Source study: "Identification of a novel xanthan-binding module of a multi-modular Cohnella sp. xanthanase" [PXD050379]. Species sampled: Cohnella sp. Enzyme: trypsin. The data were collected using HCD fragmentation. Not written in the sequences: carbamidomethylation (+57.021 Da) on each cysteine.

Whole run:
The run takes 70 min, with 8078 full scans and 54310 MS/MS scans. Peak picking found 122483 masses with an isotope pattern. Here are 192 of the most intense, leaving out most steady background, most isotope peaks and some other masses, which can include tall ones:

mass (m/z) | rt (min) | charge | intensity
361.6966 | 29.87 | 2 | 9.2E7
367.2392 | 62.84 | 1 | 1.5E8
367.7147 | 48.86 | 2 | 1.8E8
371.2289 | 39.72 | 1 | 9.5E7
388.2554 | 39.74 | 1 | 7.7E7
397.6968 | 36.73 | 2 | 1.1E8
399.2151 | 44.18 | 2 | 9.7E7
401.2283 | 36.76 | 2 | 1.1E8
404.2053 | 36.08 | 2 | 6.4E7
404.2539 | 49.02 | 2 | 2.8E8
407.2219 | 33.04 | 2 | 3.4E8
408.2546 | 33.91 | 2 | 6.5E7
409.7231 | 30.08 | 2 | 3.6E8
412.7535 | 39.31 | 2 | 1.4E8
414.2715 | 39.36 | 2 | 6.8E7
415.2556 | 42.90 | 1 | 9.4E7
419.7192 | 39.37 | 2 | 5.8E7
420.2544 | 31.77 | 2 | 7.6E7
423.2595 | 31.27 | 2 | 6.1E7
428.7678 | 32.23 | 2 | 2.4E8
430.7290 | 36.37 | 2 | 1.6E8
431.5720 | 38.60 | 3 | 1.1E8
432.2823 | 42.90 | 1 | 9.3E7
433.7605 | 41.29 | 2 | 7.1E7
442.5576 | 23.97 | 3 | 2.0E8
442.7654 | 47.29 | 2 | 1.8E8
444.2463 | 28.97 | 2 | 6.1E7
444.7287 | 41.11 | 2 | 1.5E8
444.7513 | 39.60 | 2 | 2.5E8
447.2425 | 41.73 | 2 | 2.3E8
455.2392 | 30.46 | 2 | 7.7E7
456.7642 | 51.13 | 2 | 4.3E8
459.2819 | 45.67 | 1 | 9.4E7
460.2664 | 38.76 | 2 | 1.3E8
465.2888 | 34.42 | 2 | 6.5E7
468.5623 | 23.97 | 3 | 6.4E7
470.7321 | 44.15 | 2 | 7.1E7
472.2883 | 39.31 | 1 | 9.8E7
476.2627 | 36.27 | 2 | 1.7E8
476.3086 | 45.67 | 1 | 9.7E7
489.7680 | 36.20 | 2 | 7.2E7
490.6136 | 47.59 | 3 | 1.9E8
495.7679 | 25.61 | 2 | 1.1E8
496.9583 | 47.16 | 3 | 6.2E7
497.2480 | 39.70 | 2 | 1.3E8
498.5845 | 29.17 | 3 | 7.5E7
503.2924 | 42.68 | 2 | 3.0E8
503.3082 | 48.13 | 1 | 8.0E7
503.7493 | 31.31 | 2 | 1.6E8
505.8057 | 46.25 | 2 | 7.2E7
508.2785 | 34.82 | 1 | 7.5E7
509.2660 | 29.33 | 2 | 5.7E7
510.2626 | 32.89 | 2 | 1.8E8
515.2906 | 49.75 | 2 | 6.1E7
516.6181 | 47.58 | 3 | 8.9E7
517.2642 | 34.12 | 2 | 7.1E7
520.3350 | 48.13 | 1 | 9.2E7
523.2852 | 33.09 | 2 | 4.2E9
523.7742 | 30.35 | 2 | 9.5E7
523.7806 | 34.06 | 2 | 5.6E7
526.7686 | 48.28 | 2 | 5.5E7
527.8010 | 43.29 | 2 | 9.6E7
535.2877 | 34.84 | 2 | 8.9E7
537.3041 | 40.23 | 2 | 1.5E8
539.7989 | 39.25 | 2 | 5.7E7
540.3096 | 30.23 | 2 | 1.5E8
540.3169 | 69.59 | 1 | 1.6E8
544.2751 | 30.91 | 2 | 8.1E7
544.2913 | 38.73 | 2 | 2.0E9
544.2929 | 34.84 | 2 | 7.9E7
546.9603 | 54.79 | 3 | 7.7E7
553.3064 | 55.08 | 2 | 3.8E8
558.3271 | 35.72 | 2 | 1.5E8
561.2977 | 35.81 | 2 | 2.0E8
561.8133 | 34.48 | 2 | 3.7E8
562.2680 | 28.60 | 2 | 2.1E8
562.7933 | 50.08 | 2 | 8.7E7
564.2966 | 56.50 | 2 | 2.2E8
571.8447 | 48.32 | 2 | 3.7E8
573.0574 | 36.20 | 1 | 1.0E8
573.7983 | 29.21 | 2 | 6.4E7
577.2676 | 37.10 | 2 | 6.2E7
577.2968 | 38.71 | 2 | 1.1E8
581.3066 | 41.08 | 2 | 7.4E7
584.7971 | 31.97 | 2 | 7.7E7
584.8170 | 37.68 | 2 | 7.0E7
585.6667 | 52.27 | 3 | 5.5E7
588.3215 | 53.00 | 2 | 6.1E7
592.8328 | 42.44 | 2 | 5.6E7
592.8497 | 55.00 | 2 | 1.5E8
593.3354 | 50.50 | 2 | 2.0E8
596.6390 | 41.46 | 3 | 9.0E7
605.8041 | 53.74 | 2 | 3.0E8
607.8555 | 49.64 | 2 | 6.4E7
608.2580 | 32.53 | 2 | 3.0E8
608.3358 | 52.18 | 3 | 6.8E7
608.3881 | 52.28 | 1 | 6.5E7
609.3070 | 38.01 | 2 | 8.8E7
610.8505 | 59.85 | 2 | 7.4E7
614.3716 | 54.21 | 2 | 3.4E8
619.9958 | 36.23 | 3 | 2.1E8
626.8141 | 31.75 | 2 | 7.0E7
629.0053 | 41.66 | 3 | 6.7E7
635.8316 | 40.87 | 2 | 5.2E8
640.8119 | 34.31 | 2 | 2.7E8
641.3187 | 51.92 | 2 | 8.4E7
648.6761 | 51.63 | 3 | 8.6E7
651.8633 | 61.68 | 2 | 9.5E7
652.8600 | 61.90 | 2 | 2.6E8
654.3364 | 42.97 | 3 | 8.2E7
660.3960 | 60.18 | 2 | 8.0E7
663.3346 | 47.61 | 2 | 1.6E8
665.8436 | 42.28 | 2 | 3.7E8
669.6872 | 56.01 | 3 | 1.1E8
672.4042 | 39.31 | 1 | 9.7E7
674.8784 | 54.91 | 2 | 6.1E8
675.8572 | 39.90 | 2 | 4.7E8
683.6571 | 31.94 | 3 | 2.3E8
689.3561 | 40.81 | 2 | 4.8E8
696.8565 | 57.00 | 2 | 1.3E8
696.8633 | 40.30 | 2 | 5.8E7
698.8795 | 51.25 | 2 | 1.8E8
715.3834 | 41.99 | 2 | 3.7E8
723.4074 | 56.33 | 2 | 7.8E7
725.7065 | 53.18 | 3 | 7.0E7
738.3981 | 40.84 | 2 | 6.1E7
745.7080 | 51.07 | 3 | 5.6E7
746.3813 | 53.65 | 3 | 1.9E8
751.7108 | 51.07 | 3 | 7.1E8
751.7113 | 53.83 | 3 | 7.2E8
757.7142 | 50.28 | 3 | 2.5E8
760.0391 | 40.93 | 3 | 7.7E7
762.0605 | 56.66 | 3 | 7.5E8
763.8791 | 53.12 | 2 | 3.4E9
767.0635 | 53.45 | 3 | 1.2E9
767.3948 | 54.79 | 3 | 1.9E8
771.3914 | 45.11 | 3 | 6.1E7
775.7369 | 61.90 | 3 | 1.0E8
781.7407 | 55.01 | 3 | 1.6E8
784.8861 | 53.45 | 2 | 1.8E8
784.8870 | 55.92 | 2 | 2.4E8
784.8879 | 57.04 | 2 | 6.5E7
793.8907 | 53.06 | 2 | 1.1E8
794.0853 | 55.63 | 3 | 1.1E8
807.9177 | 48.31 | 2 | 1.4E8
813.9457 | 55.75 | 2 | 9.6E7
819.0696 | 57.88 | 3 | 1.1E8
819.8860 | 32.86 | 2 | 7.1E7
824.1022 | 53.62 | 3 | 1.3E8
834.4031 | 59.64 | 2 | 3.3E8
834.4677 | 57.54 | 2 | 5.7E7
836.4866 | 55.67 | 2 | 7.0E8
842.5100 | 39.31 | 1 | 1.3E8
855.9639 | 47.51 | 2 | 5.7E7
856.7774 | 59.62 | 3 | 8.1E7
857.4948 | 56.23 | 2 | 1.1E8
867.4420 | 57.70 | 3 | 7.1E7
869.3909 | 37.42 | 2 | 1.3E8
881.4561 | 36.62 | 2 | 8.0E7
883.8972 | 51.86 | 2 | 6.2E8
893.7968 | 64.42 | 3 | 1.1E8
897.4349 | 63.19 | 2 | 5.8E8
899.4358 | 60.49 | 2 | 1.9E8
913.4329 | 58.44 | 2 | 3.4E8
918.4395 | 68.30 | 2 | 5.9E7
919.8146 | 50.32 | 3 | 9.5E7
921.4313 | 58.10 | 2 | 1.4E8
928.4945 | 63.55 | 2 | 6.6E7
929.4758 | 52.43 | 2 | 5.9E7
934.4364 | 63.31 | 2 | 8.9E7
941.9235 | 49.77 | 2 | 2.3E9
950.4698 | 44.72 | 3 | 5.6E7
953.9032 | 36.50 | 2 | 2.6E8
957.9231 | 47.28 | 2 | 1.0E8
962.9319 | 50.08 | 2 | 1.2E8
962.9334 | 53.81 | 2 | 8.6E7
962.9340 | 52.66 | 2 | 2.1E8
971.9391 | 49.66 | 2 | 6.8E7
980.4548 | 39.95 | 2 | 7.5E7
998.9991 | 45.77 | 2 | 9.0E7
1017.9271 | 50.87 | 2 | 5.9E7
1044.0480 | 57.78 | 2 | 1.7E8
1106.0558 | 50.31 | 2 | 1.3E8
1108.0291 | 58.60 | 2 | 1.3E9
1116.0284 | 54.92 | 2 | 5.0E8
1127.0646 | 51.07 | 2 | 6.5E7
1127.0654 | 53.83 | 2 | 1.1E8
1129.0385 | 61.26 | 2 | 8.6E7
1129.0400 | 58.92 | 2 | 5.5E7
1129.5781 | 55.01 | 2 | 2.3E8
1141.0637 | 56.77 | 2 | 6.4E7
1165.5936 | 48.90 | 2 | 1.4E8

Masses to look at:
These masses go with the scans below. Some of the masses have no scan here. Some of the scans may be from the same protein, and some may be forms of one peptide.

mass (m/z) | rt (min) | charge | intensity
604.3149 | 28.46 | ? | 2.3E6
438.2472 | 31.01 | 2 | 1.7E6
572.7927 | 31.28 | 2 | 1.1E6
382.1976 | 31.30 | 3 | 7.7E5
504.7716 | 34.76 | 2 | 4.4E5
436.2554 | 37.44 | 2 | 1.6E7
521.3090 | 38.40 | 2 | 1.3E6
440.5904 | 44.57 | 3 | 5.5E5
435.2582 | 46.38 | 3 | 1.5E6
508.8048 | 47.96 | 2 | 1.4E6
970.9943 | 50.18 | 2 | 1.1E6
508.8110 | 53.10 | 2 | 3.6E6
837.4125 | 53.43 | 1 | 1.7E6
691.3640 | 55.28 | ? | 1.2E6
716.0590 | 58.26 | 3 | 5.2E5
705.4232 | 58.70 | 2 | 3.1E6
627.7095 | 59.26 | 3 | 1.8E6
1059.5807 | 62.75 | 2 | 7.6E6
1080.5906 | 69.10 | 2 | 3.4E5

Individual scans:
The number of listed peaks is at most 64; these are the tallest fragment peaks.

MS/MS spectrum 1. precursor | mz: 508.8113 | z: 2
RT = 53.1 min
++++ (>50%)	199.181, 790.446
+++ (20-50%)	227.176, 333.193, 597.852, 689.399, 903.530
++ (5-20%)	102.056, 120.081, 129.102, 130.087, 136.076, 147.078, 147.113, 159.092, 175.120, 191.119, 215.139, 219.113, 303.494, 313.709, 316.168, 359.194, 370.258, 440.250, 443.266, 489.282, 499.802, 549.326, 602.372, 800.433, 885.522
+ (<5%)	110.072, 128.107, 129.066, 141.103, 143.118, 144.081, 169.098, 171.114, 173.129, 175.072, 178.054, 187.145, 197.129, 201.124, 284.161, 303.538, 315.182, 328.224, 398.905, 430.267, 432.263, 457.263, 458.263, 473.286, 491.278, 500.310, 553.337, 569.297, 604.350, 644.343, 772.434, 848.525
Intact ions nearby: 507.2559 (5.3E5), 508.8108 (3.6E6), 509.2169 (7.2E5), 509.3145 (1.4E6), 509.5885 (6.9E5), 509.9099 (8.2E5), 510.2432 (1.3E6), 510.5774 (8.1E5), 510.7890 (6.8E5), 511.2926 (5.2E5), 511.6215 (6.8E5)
Top hit: ILTSLGVWK
Match confidence: confident
Source protein: Stalk domain-containing protein (KB449_35745, A0ABT6TUD2, Cohnella hashimotonis)
Assigned peaks: 129.102 [y1-H2O], 130.087 [y1-NH3], 143.118 [int(LG-CO)], 147.113 [y1], 159.092 [immonium W], 171.114 [int(LG)], 173.129 [int(SL-CO)], 187.145 [int(LT-CO)], 197.129 [int(LT-H2O)], 199.181 [a2], 201.124 [int(SL)], 215.139 [int(LT)], 227.176 [b2], 315.182 [y2-H2O], 316.168 [y2-NH3], 328.224 [b3], 333.193 [y2], 359.194 [int(TSLG)], 432.263 [y3], 443.266 [y8-H2O^2], 489.282 [y4], 499.802 [precursor-H2O^2], 602.372 [y5], 689.399 [y6], 772.434 [y7-H2O], 790.446 [y7], 885.522 [y8-H2O], 903.530 [y8]

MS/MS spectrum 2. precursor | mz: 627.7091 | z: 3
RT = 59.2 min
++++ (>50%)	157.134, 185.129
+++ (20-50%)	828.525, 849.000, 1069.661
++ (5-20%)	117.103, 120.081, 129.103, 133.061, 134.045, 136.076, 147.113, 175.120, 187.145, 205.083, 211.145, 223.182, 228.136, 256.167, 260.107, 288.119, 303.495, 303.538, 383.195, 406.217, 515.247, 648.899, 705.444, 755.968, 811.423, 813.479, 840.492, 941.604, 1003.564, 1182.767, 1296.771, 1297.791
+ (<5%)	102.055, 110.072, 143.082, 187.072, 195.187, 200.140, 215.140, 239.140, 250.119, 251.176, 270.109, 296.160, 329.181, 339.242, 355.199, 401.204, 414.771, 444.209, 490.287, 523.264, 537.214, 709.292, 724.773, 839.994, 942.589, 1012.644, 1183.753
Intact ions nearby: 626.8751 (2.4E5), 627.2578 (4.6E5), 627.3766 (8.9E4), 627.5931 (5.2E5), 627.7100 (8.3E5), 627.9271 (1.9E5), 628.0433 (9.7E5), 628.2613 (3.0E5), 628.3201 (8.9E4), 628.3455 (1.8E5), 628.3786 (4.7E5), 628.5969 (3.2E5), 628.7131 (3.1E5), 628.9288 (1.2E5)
Top hit: ALADTINLGALPLKLTEK
Match confidence: confident
Source protein: Protein translocase subunit SecD (secD, A0ABT6TDK3, Cohnella hashimotonis)
Assigned peaks: 102.055 [immonium E], 129.103 [y1-H2O], 147.113 [y1], 157.134 [a2], 185.129 [b2], 187.072 [int(AD)], 187.145 [int(TI-CO)], 200.140 [int(IN-CO)], 211.145 [int(LP)], 215.140 [int(TI)], 228.136 [int(IN)], 256.167 [b3], 270.109 [int(ADT-H2O)], 288.119 [int(ADT)], 329.181 [int(TIN)], 339.242 [int(PLK)], 401.204 [int(LADT)], 414.771 [y7^2], 444.209 [int(DTIN)], 490.287 [y4], 648.899 [y12^2], 705.444 [y13^2], 755.968 [y14^2], 813.479 [y15^2], 828.525 [y7], 839.994 [y16-H2O^2], 840.492 [y16-NH3^2], 849.000 [y16^2], 941.604 [y8], 1012.644 [y9], 1069.661 [y10], 1182.767 [y11]

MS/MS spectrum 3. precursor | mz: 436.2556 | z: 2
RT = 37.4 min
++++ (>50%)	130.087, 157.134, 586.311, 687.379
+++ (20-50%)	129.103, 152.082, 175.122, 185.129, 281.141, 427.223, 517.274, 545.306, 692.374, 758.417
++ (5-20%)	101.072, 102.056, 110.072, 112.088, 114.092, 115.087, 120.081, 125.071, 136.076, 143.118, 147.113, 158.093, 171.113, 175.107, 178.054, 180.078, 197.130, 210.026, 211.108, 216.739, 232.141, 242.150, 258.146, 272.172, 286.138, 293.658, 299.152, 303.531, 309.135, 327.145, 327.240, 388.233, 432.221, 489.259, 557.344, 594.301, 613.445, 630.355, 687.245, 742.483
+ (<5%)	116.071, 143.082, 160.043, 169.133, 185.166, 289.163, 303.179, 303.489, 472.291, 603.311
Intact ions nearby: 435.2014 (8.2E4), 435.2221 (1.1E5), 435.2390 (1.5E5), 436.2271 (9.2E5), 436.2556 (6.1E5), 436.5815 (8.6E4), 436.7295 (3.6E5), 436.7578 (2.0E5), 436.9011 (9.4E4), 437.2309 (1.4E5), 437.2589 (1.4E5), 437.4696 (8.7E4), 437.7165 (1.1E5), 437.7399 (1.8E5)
Top hit: LAGIEVNR
Match confidence: confident
Source protein: Large ribosomal subunit protein bL20 (rplT, A0ABT6TK18, Cohnella hashimotonis)
Assigned peaks: 102.056 [immonium E], 112.088 [immonium R-NH3], 157.134 [a2], 158.093 [y1-NH3], 185.129 [b2], 242.150 [b3], 289.163 [y2], 388.233 [y3], 517.274 [y4], 630.355 [y5], 687.379 [y6], 758.417 [y7]

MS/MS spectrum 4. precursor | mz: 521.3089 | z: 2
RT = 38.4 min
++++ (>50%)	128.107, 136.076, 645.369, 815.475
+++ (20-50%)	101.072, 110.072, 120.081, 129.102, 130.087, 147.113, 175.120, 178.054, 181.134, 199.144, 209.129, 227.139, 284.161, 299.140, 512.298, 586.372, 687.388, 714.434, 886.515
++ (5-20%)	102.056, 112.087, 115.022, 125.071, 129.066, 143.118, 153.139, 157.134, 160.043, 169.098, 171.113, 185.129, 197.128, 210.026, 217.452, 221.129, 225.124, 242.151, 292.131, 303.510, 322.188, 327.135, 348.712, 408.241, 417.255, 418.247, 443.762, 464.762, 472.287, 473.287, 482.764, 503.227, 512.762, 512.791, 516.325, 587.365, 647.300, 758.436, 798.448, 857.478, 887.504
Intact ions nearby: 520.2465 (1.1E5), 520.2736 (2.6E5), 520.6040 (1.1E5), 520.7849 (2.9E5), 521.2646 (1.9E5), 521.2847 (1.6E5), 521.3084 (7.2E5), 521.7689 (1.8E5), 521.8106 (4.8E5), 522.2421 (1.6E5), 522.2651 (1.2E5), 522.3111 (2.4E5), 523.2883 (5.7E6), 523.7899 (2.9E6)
Top hit: (ac)-LAGIEVNRK
Match confidence: leaning
Source protein: Large ribosomal subunit protein bL20 (rplT, A0ABT6TK18, Cohnella hashimotonis), if the peptide is right
Assigned peaks: 101.072 [int(AG-CO)], 102.056 [immonium E], 112.087 [immonium R-NH3], 128.107 [a1], 129.066 [int(AG)], 129.102 [y1-H2O], 130.087 [y1-NH3], 143.118 [int(GI-CO)], 147.113 [y1], 171.113 [int(GI)], 199.144 [a2], 209.129 [b2-H2O], 227.139 [b2], 242.151 [int(AGI)], 284.161 [b3], 408.241 [y7^2], 417.255 [y3], 443.762 [y8^2], 512.298 [precursor-H2O^2], 512.791 [precursor-NH3^2], 516.325 [y4], 645.369 [y5], 798.448 [y7-NH3], 815.475 [y7], 886.515 [y8]

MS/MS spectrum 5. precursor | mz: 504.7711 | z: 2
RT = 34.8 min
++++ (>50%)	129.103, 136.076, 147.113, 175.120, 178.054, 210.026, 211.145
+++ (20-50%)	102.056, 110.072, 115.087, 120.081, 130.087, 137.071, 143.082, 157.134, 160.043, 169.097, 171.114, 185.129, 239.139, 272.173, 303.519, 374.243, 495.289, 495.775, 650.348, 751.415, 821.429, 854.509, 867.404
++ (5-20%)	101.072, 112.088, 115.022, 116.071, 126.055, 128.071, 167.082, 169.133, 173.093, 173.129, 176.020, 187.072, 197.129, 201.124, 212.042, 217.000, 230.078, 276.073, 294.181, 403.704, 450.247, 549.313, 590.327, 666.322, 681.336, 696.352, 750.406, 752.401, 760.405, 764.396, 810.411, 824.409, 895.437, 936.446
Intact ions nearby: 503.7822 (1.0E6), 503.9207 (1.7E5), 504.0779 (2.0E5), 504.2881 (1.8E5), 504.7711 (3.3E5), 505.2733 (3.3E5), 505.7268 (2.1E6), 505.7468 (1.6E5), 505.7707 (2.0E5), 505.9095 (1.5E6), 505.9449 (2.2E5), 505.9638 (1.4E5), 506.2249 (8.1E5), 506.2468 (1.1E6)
Top hit: IAQM(ox)VFQR
Match confidence: confident
Source protein: Deoxyuridine 5'-triphosphate nucleotidohydrolase (dut, A0ABT6THG3, Cohnella hashimotonis)
Assigned peaks: 101.072 [immonium Q], 112.088 [immonium R-NH3], 120.081 [immonium F], 157.134 [a2], 175.120 [y1], 185.129 [b2], 450.247 [y3], 549.313 [y4], 696.352 [y5], 824.409 [y6]

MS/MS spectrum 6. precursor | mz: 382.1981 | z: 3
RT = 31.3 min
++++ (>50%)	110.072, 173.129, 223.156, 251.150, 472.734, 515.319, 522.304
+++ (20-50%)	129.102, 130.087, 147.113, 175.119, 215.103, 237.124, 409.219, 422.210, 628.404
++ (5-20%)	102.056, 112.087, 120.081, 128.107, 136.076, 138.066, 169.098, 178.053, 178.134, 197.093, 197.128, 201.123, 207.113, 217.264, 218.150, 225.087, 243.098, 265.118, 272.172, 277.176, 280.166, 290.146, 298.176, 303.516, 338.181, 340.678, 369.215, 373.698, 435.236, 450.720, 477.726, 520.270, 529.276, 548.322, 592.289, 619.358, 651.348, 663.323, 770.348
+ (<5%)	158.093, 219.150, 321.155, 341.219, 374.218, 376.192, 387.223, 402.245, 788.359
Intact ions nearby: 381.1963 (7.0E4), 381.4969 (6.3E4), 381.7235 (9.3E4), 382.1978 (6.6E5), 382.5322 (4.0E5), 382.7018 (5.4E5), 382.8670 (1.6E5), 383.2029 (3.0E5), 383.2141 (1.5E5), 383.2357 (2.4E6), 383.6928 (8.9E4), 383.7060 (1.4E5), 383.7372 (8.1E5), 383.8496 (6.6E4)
Top hit: SLTYAYRDR
Match confidence: confident
Source protein: Large ribosomal subunit protein bL20 (rplT, A0ABT6TK18, Cohnella hashimotonis)
Assigned peaks: 112.087 [immonium R-NH3], 136.076 [immonium Y], 158.093 [y1-NH3], 173.129 [a2], 175.119 [y1], 201.123 [b2], 290.146 [y2], 340.678 [y5^2], 376.192 [precursor-H2O^3], 422.210 [y6^2], 472.734 [y7^2], 520.270 [y8-H2O^2], 529.276 [y8^2], 592.289 [y4-NH3], 663.323 [y5-NH3]

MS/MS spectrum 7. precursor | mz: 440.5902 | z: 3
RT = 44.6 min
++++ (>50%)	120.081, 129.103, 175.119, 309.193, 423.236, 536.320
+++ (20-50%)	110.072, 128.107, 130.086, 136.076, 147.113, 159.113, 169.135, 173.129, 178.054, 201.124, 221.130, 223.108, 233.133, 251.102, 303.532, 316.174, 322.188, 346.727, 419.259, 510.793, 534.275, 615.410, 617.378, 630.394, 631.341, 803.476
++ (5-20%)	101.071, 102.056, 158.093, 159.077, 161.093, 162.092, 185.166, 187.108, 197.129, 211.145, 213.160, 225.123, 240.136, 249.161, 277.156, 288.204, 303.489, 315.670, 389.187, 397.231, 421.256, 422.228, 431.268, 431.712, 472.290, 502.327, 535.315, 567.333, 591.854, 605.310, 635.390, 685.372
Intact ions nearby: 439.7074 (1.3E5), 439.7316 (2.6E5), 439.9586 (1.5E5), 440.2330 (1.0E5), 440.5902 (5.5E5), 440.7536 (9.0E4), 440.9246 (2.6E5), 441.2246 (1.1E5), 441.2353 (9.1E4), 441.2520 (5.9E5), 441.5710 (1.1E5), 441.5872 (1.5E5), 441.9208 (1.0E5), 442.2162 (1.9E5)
Top hit: M(ox)LQKPAVLTFR
Match confidence: confident
Source protein: Protein translocase subunit SecD (secD, A0ABT6TDK3, Cohnella hashimotonis)
Assigned peaks: 101.071 [immonium Q], 120.081 [immonium F], 158.093 [y1-NH3], 175.119 [y1], 197.129 [b2-CH4SO], 233.133 [a2], 309.193 [y5-H2O^2], 322.188 [y2], 389.187 [b3], 419.259 [precursor-CH4SO^3], 423.236 [y3], 536.320 [y4], 617.378 [y5-H2O], 635.390 [y5], 685.372 [b6], 803.476 [y7]

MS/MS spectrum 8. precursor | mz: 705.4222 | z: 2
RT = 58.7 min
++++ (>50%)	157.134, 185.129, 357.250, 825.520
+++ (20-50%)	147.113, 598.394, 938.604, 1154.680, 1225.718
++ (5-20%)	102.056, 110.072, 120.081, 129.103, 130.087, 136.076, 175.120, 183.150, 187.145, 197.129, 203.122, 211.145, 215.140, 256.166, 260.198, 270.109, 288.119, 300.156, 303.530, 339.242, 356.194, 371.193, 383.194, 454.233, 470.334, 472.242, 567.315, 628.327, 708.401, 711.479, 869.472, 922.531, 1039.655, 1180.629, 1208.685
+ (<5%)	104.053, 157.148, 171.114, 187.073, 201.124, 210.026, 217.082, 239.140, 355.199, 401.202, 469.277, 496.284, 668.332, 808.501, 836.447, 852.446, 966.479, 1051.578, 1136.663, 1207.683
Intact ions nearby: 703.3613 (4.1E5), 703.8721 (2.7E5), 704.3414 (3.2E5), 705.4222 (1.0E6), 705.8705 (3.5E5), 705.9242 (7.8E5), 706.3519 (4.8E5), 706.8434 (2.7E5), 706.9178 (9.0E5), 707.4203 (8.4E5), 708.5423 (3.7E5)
Relative to scan 2, this peptide measures about 471.28 Da lighter. Recurring here: that scan's b2, b3 and y1. Shifted by that mass: that scan's y7 to 357.250 (y3 here), y8 to 470.334 (y4 here), y10 to 598.394 (y6 here), y11 to 711.479 (y7 here).
Top hit: ALADTINLGALPLK
Match confidence: confident
Source protein: Protein translocase subunit SecD (secD, A0ABT6TDK3, Cohnella hashimotonis)
Assigned peaks: 129.103 [y1-H2O], 130.087 [y1-NH3], 147.113 [y1], 157.134 [a2], 171.114 [int(LG)], 183.150 [int(LP-CO)], 185.129 [b2], 187.073 [int(AD)], 187.145 [int(TI-CO)], 197.129 [int(TI-H2O)], 211.145 [int(LP)], 215.140 [int(TI)], 217.082 [int(DT)], 256.166 [b3], 260.198 [y2], 270.109 [int(ADT-H2O)], 288.119 [int(ADT)], 300.156 [int(LAD)], 339.242 [y3-H2O], 356.194 [int(NLGA)], 357.250 [y3], 371.193 [b4], 401.202 [int(LADT)], 454.233 [b5-H2O], 470.334 [y4], 472.242 [b5], 567.315 [b6-H2O], 598.394 [y6], 711.479 [y7], 808.501 [y8-NH3], 825.520 [y8], 852.446 [b9-NH3], 869.472 [b9], 938.604 [y9], 1039.655 [y10], 1136.663 [y11-H2O], 1154.680 [y11], 1208.685 [y12-NH3], 1225.718 [y12]

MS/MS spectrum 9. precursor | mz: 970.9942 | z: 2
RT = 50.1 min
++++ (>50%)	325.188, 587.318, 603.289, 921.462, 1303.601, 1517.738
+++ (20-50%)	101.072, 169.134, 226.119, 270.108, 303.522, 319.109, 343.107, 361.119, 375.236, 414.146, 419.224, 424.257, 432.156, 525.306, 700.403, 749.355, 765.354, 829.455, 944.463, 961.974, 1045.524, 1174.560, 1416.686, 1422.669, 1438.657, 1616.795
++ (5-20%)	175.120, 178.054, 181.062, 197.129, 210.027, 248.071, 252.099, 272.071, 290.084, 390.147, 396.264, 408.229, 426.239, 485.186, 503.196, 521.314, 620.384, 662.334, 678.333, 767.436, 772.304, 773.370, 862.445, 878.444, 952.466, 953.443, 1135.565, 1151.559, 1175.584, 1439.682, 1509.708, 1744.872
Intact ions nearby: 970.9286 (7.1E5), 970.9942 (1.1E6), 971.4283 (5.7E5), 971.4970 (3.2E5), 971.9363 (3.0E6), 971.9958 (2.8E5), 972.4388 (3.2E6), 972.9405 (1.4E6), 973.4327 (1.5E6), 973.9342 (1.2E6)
Top hit: VPQVTIEETDELPDTVR
Match confidence: confident
Source protein: Deoxyuridine 5'-triphosphate nucleotidohydrolase (dut, A0ABT6THG3, Cohnella hashimotonis)
Assigned peaks: 101.072 [immonium Q], 169.134 [a2], 175.120 [y1], 197.129 [b2], 226.119 [int(PQ)], 325.188 [b3], 375.236 [y3], 396.264 [a4], 424.257 [b4], 426.239 [int(PQVT)], 525.306 [b5], 587.318 [y5], 620.384 [b6-H2O], 700.403 [y6], 767.436 [b7], 829.455 [y7], 921.462 [y16^2], 944.463 [y8], 1045.524 [y9], 1174.560 [y10], 1303.601 [y11], 1416.686 [y12], 1517.738 [y13], 1616.795 [y14], 1744.872 [y15]

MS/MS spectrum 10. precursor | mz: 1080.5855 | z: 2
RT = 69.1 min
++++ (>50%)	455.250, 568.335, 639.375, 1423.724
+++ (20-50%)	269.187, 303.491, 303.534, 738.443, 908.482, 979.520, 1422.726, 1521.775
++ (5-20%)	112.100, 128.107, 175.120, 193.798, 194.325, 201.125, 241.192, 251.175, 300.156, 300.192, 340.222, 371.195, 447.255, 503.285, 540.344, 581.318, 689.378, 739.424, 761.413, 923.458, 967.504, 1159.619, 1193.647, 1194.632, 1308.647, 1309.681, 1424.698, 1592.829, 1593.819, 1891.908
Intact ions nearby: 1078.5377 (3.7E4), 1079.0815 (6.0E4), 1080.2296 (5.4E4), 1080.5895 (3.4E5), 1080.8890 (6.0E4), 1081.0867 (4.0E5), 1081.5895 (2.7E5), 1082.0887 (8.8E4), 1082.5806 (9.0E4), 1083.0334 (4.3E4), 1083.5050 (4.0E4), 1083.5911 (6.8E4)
Top hit: (ac)-ILADLAVNDITAFNSLAGTAK
Match confidence: fairly confident
Source protein: Large ribosomal subunit protein bL20 (rplT, A0ABT6TK18, Cohnella hashimotonis)
Assigned peaks: 128.107 [a1], 201.125 [y2-NH3], 241.192 [a2], 251.175 [b2-H2O], 269.187 [b2], 300.156 [int(LAD)], 340.222 [b3], 371.195 [int(ADLA)], 447.255 [y5], 455.250 [b4], 568.335 [b5], 639.375 [b6], 738.443 [b7], 761.413 [y8], 908.482 [y9], 967.504 [b9], 979.520 [y10], 1193.647 [y12], 1422.726 [y14], 1423.724 [y14 13C], 1521.775 [y15], 1592.829 [y16], 1593.819 [y16 13C]

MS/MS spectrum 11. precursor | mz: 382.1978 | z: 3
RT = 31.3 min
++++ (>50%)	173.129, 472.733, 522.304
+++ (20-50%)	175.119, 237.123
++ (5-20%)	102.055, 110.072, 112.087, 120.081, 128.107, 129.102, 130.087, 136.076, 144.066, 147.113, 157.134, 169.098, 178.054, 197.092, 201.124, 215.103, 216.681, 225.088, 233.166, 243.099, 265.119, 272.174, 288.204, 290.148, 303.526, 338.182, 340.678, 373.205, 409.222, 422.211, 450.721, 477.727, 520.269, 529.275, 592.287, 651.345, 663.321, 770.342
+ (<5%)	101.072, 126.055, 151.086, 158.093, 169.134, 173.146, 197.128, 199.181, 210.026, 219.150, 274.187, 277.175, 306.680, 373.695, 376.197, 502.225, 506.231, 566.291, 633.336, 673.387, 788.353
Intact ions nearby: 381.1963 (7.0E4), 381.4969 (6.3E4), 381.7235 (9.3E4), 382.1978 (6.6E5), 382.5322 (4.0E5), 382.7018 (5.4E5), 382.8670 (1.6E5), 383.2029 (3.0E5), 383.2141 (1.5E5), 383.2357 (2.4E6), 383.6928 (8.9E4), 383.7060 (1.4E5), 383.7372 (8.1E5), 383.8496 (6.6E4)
The same precursor as scan 6 and at about the same time. Shared peaks include scan 6's b2, y1, y2, y5^2, y6^2, y7^2 and y8^2.
Top hit: SLTYAYRDR
Match confidence: confident
Source protein: Large ribosomal subunit protein bL20 (rplT, A0ABT6TK18, Cohnella hashimotonis)
Assigned peaks: 112.087 [immonium R-NH3], 136.076 [immonium Y], 158.093 [y1-NH3], 173.129 [a2], 175.119 [y1], 201.124 [b2], 237.123 [int(TY-CO)], 265.119 [int(TY)], 290.148 [y2], 340.678 [y5^2], 376.197 [precursor-H2O^3], 422.211 [y6^2], 472.733 [y7^2], 520.269 [y8-H2O^2], 529.275 [y8^2], 592.287 [y4-NH3], 663.321 [y5-NH3]

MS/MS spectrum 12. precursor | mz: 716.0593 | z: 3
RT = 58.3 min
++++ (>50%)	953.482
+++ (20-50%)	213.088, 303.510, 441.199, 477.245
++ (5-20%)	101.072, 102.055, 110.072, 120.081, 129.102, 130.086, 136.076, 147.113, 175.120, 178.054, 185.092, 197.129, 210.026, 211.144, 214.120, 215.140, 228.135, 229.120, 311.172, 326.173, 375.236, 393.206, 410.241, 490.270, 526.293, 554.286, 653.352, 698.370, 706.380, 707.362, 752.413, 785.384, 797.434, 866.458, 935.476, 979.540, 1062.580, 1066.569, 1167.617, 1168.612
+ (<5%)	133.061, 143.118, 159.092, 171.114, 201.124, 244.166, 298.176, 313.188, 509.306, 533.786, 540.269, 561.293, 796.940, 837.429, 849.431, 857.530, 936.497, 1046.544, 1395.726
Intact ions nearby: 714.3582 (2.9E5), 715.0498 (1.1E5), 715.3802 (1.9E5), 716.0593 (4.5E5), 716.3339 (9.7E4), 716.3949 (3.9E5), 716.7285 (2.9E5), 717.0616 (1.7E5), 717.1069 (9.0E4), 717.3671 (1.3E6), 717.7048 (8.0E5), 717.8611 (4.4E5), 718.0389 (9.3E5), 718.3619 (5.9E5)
Top hit: unidentified

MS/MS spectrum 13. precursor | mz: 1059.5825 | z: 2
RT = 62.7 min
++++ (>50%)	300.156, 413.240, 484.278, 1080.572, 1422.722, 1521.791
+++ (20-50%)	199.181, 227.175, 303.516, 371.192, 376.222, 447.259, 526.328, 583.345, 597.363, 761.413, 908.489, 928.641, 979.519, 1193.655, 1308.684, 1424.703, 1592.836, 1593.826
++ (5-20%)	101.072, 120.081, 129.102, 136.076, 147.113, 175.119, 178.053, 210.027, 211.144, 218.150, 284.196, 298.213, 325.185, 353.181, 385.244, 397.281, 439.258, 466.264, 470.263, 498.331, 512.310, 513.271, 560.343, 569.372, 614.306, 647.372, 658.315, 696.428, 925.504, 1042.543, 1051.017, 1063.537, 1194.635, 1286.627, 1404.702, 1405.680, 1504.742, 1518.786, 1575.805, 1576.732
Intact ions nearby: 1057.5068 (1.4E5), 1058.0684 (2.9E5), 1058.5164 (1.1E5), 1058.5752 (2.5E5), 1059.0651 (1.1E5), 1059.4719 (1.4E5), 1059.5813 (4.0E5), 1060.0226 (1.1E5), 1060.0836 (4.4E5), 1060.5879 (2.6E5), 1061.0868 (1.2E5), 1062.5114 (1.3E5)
Against scan 10, the neutral mass is about 42.01 Da lighter. Recurring here: that scan's y5, y8, y9, y10, y12, y14, y15 and y16. Moved by the same mass: scan 10's b2 to 227.175, b3 to 298.213, b4 to 413.240, b5 to 526.328, b6 to 597.363.
Top hit: ILADLAVNDITAFNSLAGTAK
Match confidence: confident
Source protein: Large ribosomal subunit protein bL20 (rplT, A0ABT6TK18, Cohnella hashimotonis)
Assigned peaks: 120.081 [immonium F], 129.102 [y1-H2O], 147.113 [y1], 199.181 [a2], 218.150 [y2], 227.175 [b2], 284.196 [int(LAV)], 298.213 [b3], 300.156 [int(LAD)], 371.192 [int(ADLA)], 376.222 [y4], 385.244 [a4], 413.240 [b4], 447.259 [y5], 498.331 [a5], 526.328 [b5], 560.343 [y6], 597.363 [b6], 647.372 [y7], 696.428 [b7], 761.413 [y8], 908.489 [y9], 925.504 [b9], 979.519 [y10], 1063.537 [y11-NH3], 1080.572 [y11], 1193.655 [y12], 1308.684 [y13], 1404.702 [y14-H2O], 1405.680 [y14-NH3], 1422.722 [y14], 1521.791 [y15], 1575.805 [y16-NH3], 1592.836 [y16], 1593.826 [y16 13C]

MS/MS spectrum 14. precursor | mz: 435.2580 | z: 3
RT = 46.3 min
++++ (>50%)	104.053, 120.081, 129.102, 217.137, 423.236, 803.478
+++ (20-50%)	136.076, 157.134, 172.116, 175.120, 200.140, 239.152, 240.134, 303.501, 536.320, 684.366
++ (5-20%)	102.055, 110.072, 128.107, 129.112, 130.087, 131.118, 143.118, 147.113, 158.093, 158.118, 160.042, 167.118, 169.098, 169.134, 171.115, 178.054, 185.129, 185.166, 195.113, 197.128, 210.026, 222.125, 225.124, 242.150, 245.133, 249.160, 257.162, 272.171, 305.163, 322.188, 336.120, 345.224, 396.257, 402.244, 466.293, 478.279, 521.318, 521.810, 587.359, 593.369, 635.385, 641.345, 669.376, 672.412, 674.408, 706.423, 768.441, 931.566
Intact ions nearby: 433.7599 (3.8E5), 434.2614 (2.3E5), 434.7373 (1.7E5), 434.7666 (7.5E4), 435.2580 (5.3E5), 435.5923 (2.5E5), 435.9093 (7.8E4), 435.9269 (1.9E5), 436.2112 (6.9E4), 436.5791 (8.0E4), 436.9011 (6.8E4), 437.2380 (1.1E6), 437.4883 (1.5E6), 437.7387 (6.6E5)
Against scan 7, the neutral mass is about 16.00 Da lighter. Shared peaks include that scan's y1, y2, y3, y4, y5 and y7. Shifted by that mass: that scan's b6 to 669.376.
Top hit: MLQKPAVLTFR
Match confidence: confident
Source protein: Protein translocase subunit SecD (secD, A0ABT6TDK3, Cohnella hashimotonis)
Assigned peaks: 104.053 [immonium M], 120.081 [immonium F], 129.112 [immonium R], 143.118 [int(AV-CO)], 158.093 [y1-NH3], 169.098 [int(PA)], 171.115 [int(AV)], 175.120 [y1], 217.137 [a2], 242.150 [int(LQ)], 245.133 [b2], 257.162 [int(QK)], 305.163 [y2-NH3], 322.188 [y2], 402.244 [y7^2], 423.236 [y3], 466.293 [y8^2], 521.318 [y9-H2O^2], 521.810 [y9-NH3^2], 536.320 [y4], 635.385 [y5], 669.376 [b6], 706.423 [y6], 768.441 [b7], 803.478 [y7], 931.566 [y8]

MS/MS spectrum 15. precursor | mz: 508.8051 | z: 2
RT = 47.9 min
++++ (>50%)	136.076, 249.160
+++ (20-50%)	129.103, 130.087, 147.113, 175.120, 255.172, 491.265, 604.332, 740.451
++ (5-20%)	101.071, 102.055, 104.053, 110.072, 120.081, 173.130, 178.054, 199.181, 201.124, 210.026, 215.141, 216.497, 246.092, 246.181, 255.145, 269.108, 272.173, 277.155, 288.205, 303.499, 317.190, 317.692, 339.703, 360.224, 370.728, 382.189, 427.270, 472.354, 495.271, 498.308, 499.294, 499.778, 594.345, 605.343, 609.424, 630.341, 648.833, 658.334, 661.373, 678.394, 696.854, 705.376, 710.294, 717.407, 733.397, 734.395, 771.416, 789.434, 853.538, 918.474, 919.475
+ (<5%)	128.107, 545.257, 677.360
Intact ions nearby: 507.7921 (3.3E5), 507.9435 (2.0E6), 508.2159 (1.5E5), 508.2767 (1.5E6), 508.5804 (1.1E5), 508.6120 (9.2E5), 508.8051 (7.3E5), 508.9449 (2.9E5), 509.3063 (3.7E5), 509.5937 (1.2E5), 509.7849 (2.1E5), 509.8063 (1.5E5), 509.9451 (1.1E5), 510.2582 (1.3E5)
Top hit: YLMHLLVK
Match confidence: confident
Source protein: Protein translocase subunit SecD (secD, A0ABT6TDK3, Cohnella hashimotonis)
Assigned peaks: 104.053 [immonium M], 110.072 [immonium H], 129.103 [y1-H2O], 130.087 [y1-NH3], 136.076 [immonium Y], 147.113 [y1], 246.181 [y2], 249.160 [a2], 269.108 [int(MH)], 277.155 [b2], 370.728 [y6^2], 382.189 [int(LMH)], 427.270 [y7^2], 472.354 [y4], 545.257 [b4], 630.341 [a5], 658.334 [b5], 740.451 [y6], 771.416 [b6], 853.538 [y7]

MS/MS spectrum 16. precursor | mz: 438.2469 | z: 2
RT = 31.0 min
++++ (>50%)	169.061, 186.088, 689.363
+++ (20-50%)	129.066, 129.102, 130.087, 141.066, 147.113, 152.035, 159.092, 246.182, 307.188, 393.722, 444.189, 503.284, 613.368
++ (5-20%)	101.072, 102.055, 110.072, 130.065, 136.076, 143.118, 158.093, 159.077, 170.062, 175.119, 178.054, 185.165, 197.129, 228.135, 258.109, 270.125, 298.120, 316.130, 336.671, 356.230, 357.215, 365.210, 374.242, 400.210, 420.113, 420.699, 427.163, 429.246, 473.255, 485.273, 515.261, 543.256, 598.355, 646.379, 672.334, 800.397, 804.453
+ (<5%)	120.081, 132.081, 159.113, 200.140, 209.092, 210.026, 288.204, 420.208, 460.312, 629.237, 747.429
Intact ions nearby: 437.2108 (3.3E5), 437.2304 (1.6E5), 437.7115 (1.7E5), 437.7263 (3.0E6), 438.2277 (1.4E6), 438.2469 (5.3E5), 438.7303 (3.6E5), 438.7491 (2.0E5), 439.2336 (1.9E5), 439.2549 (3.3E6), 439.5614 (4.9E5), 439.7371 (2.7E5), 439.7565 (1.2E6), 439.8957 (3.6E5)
Top hit: AGTGELTVK
Match confidence: confident
Source protein: Stalk domain-containing protein (KB449_35745, A0ABT6TUD2, Cohnella hashimotonis)
Assigned peaks: 101.072 [a2], 102.055 [immonium E], 129.066 [b2], 129.102 [y1-H2O], 130.087 [y1-NH3], 147.113 [y1], 246.182 [y2], 365.210 [y7-H2O^2], 393.722 [y8-H2O^2], 460.312 [y4], 646.379 [y6], 747.429 [y7], 804.453 [y8]

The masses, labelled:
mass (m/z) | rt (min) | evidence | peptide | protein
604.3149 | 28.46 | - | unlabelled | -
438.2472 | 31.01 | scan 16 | AGTGELTVK | Stalk domain-containing protein (A0ABT6TUD2)
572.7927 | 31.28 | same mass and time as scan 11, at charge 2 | SLTYAYRDR | rplT
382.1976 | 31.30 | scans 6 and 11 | SLTYAYRDR | rplT
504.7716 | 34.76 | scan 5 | IAQM(ox)VFQR | dut
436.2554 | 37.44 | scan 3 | LAGIEVNR | rplT
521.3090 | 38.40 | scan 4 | (ac)-LAGIEVNRK (uncertain) | rplT, if the peptide is right
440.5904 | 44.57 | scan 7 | M(ox)LQKPAVLTFR | secD
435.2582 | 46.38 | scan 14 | MLQKPAVLTFR | secD
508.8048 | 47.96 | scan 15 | YLMHLLVK | secD
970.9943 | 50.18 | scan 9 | VPQVTIEETDELPDTVR | dut
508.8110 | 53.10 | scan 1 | ILTSLGVWK | Stalk domain-containing protein (A0ABT6TUD2)
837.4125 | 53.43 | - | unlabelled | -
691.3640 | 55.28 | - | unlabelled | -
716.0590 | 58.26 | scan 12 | unlabelled | -
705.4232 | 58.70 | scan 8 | ALADTINLGALPLK | secD
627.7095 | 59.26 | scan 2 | ALADTINLGALPLKLTEK | secD
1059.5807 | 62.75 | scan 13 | ILADLAVNDITAFNSLAGTAK | rplT
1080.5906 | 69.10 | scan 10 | (ac)-ILADLAVNDITAFNSLAGTAK | rplT

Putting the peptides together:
- Scans 1 and 16: 2 peptides of Stalk domain-containing protein (KB449_35745, A0ABT6TUD2, Cohnella hashimotonis). These scans cover residues 379-387 and 498-506 of its 902 residues.
- Scans 2, 7, 8, 14 and 15: 4 peptides of Protein translocase subunit SecD (secD, A0ABT6TDK3, Cohnella hashimotonis). These scans cover residues 104-114, 210-227 and 389-396 of its 416 residues.
- Scans 3, 6, 10, 11 and 13: 3 peptides of Large ribosomal subunit protein bL20 (rplT, A0ABT6TK18, Cohnella hashimotonis). These scans cover residues 42-50, 85-92 and 94-114 of its 119 residues. Scan 4 may belong here too.
- Scans 5 and 9: 2 peptides of Deoxyuridine 5'-triphosphate nucleotidohydrolase (dut, A0ABT6THG3, Cohnella hashimotonis). These scans cover residues 113-137 of its 147 residues.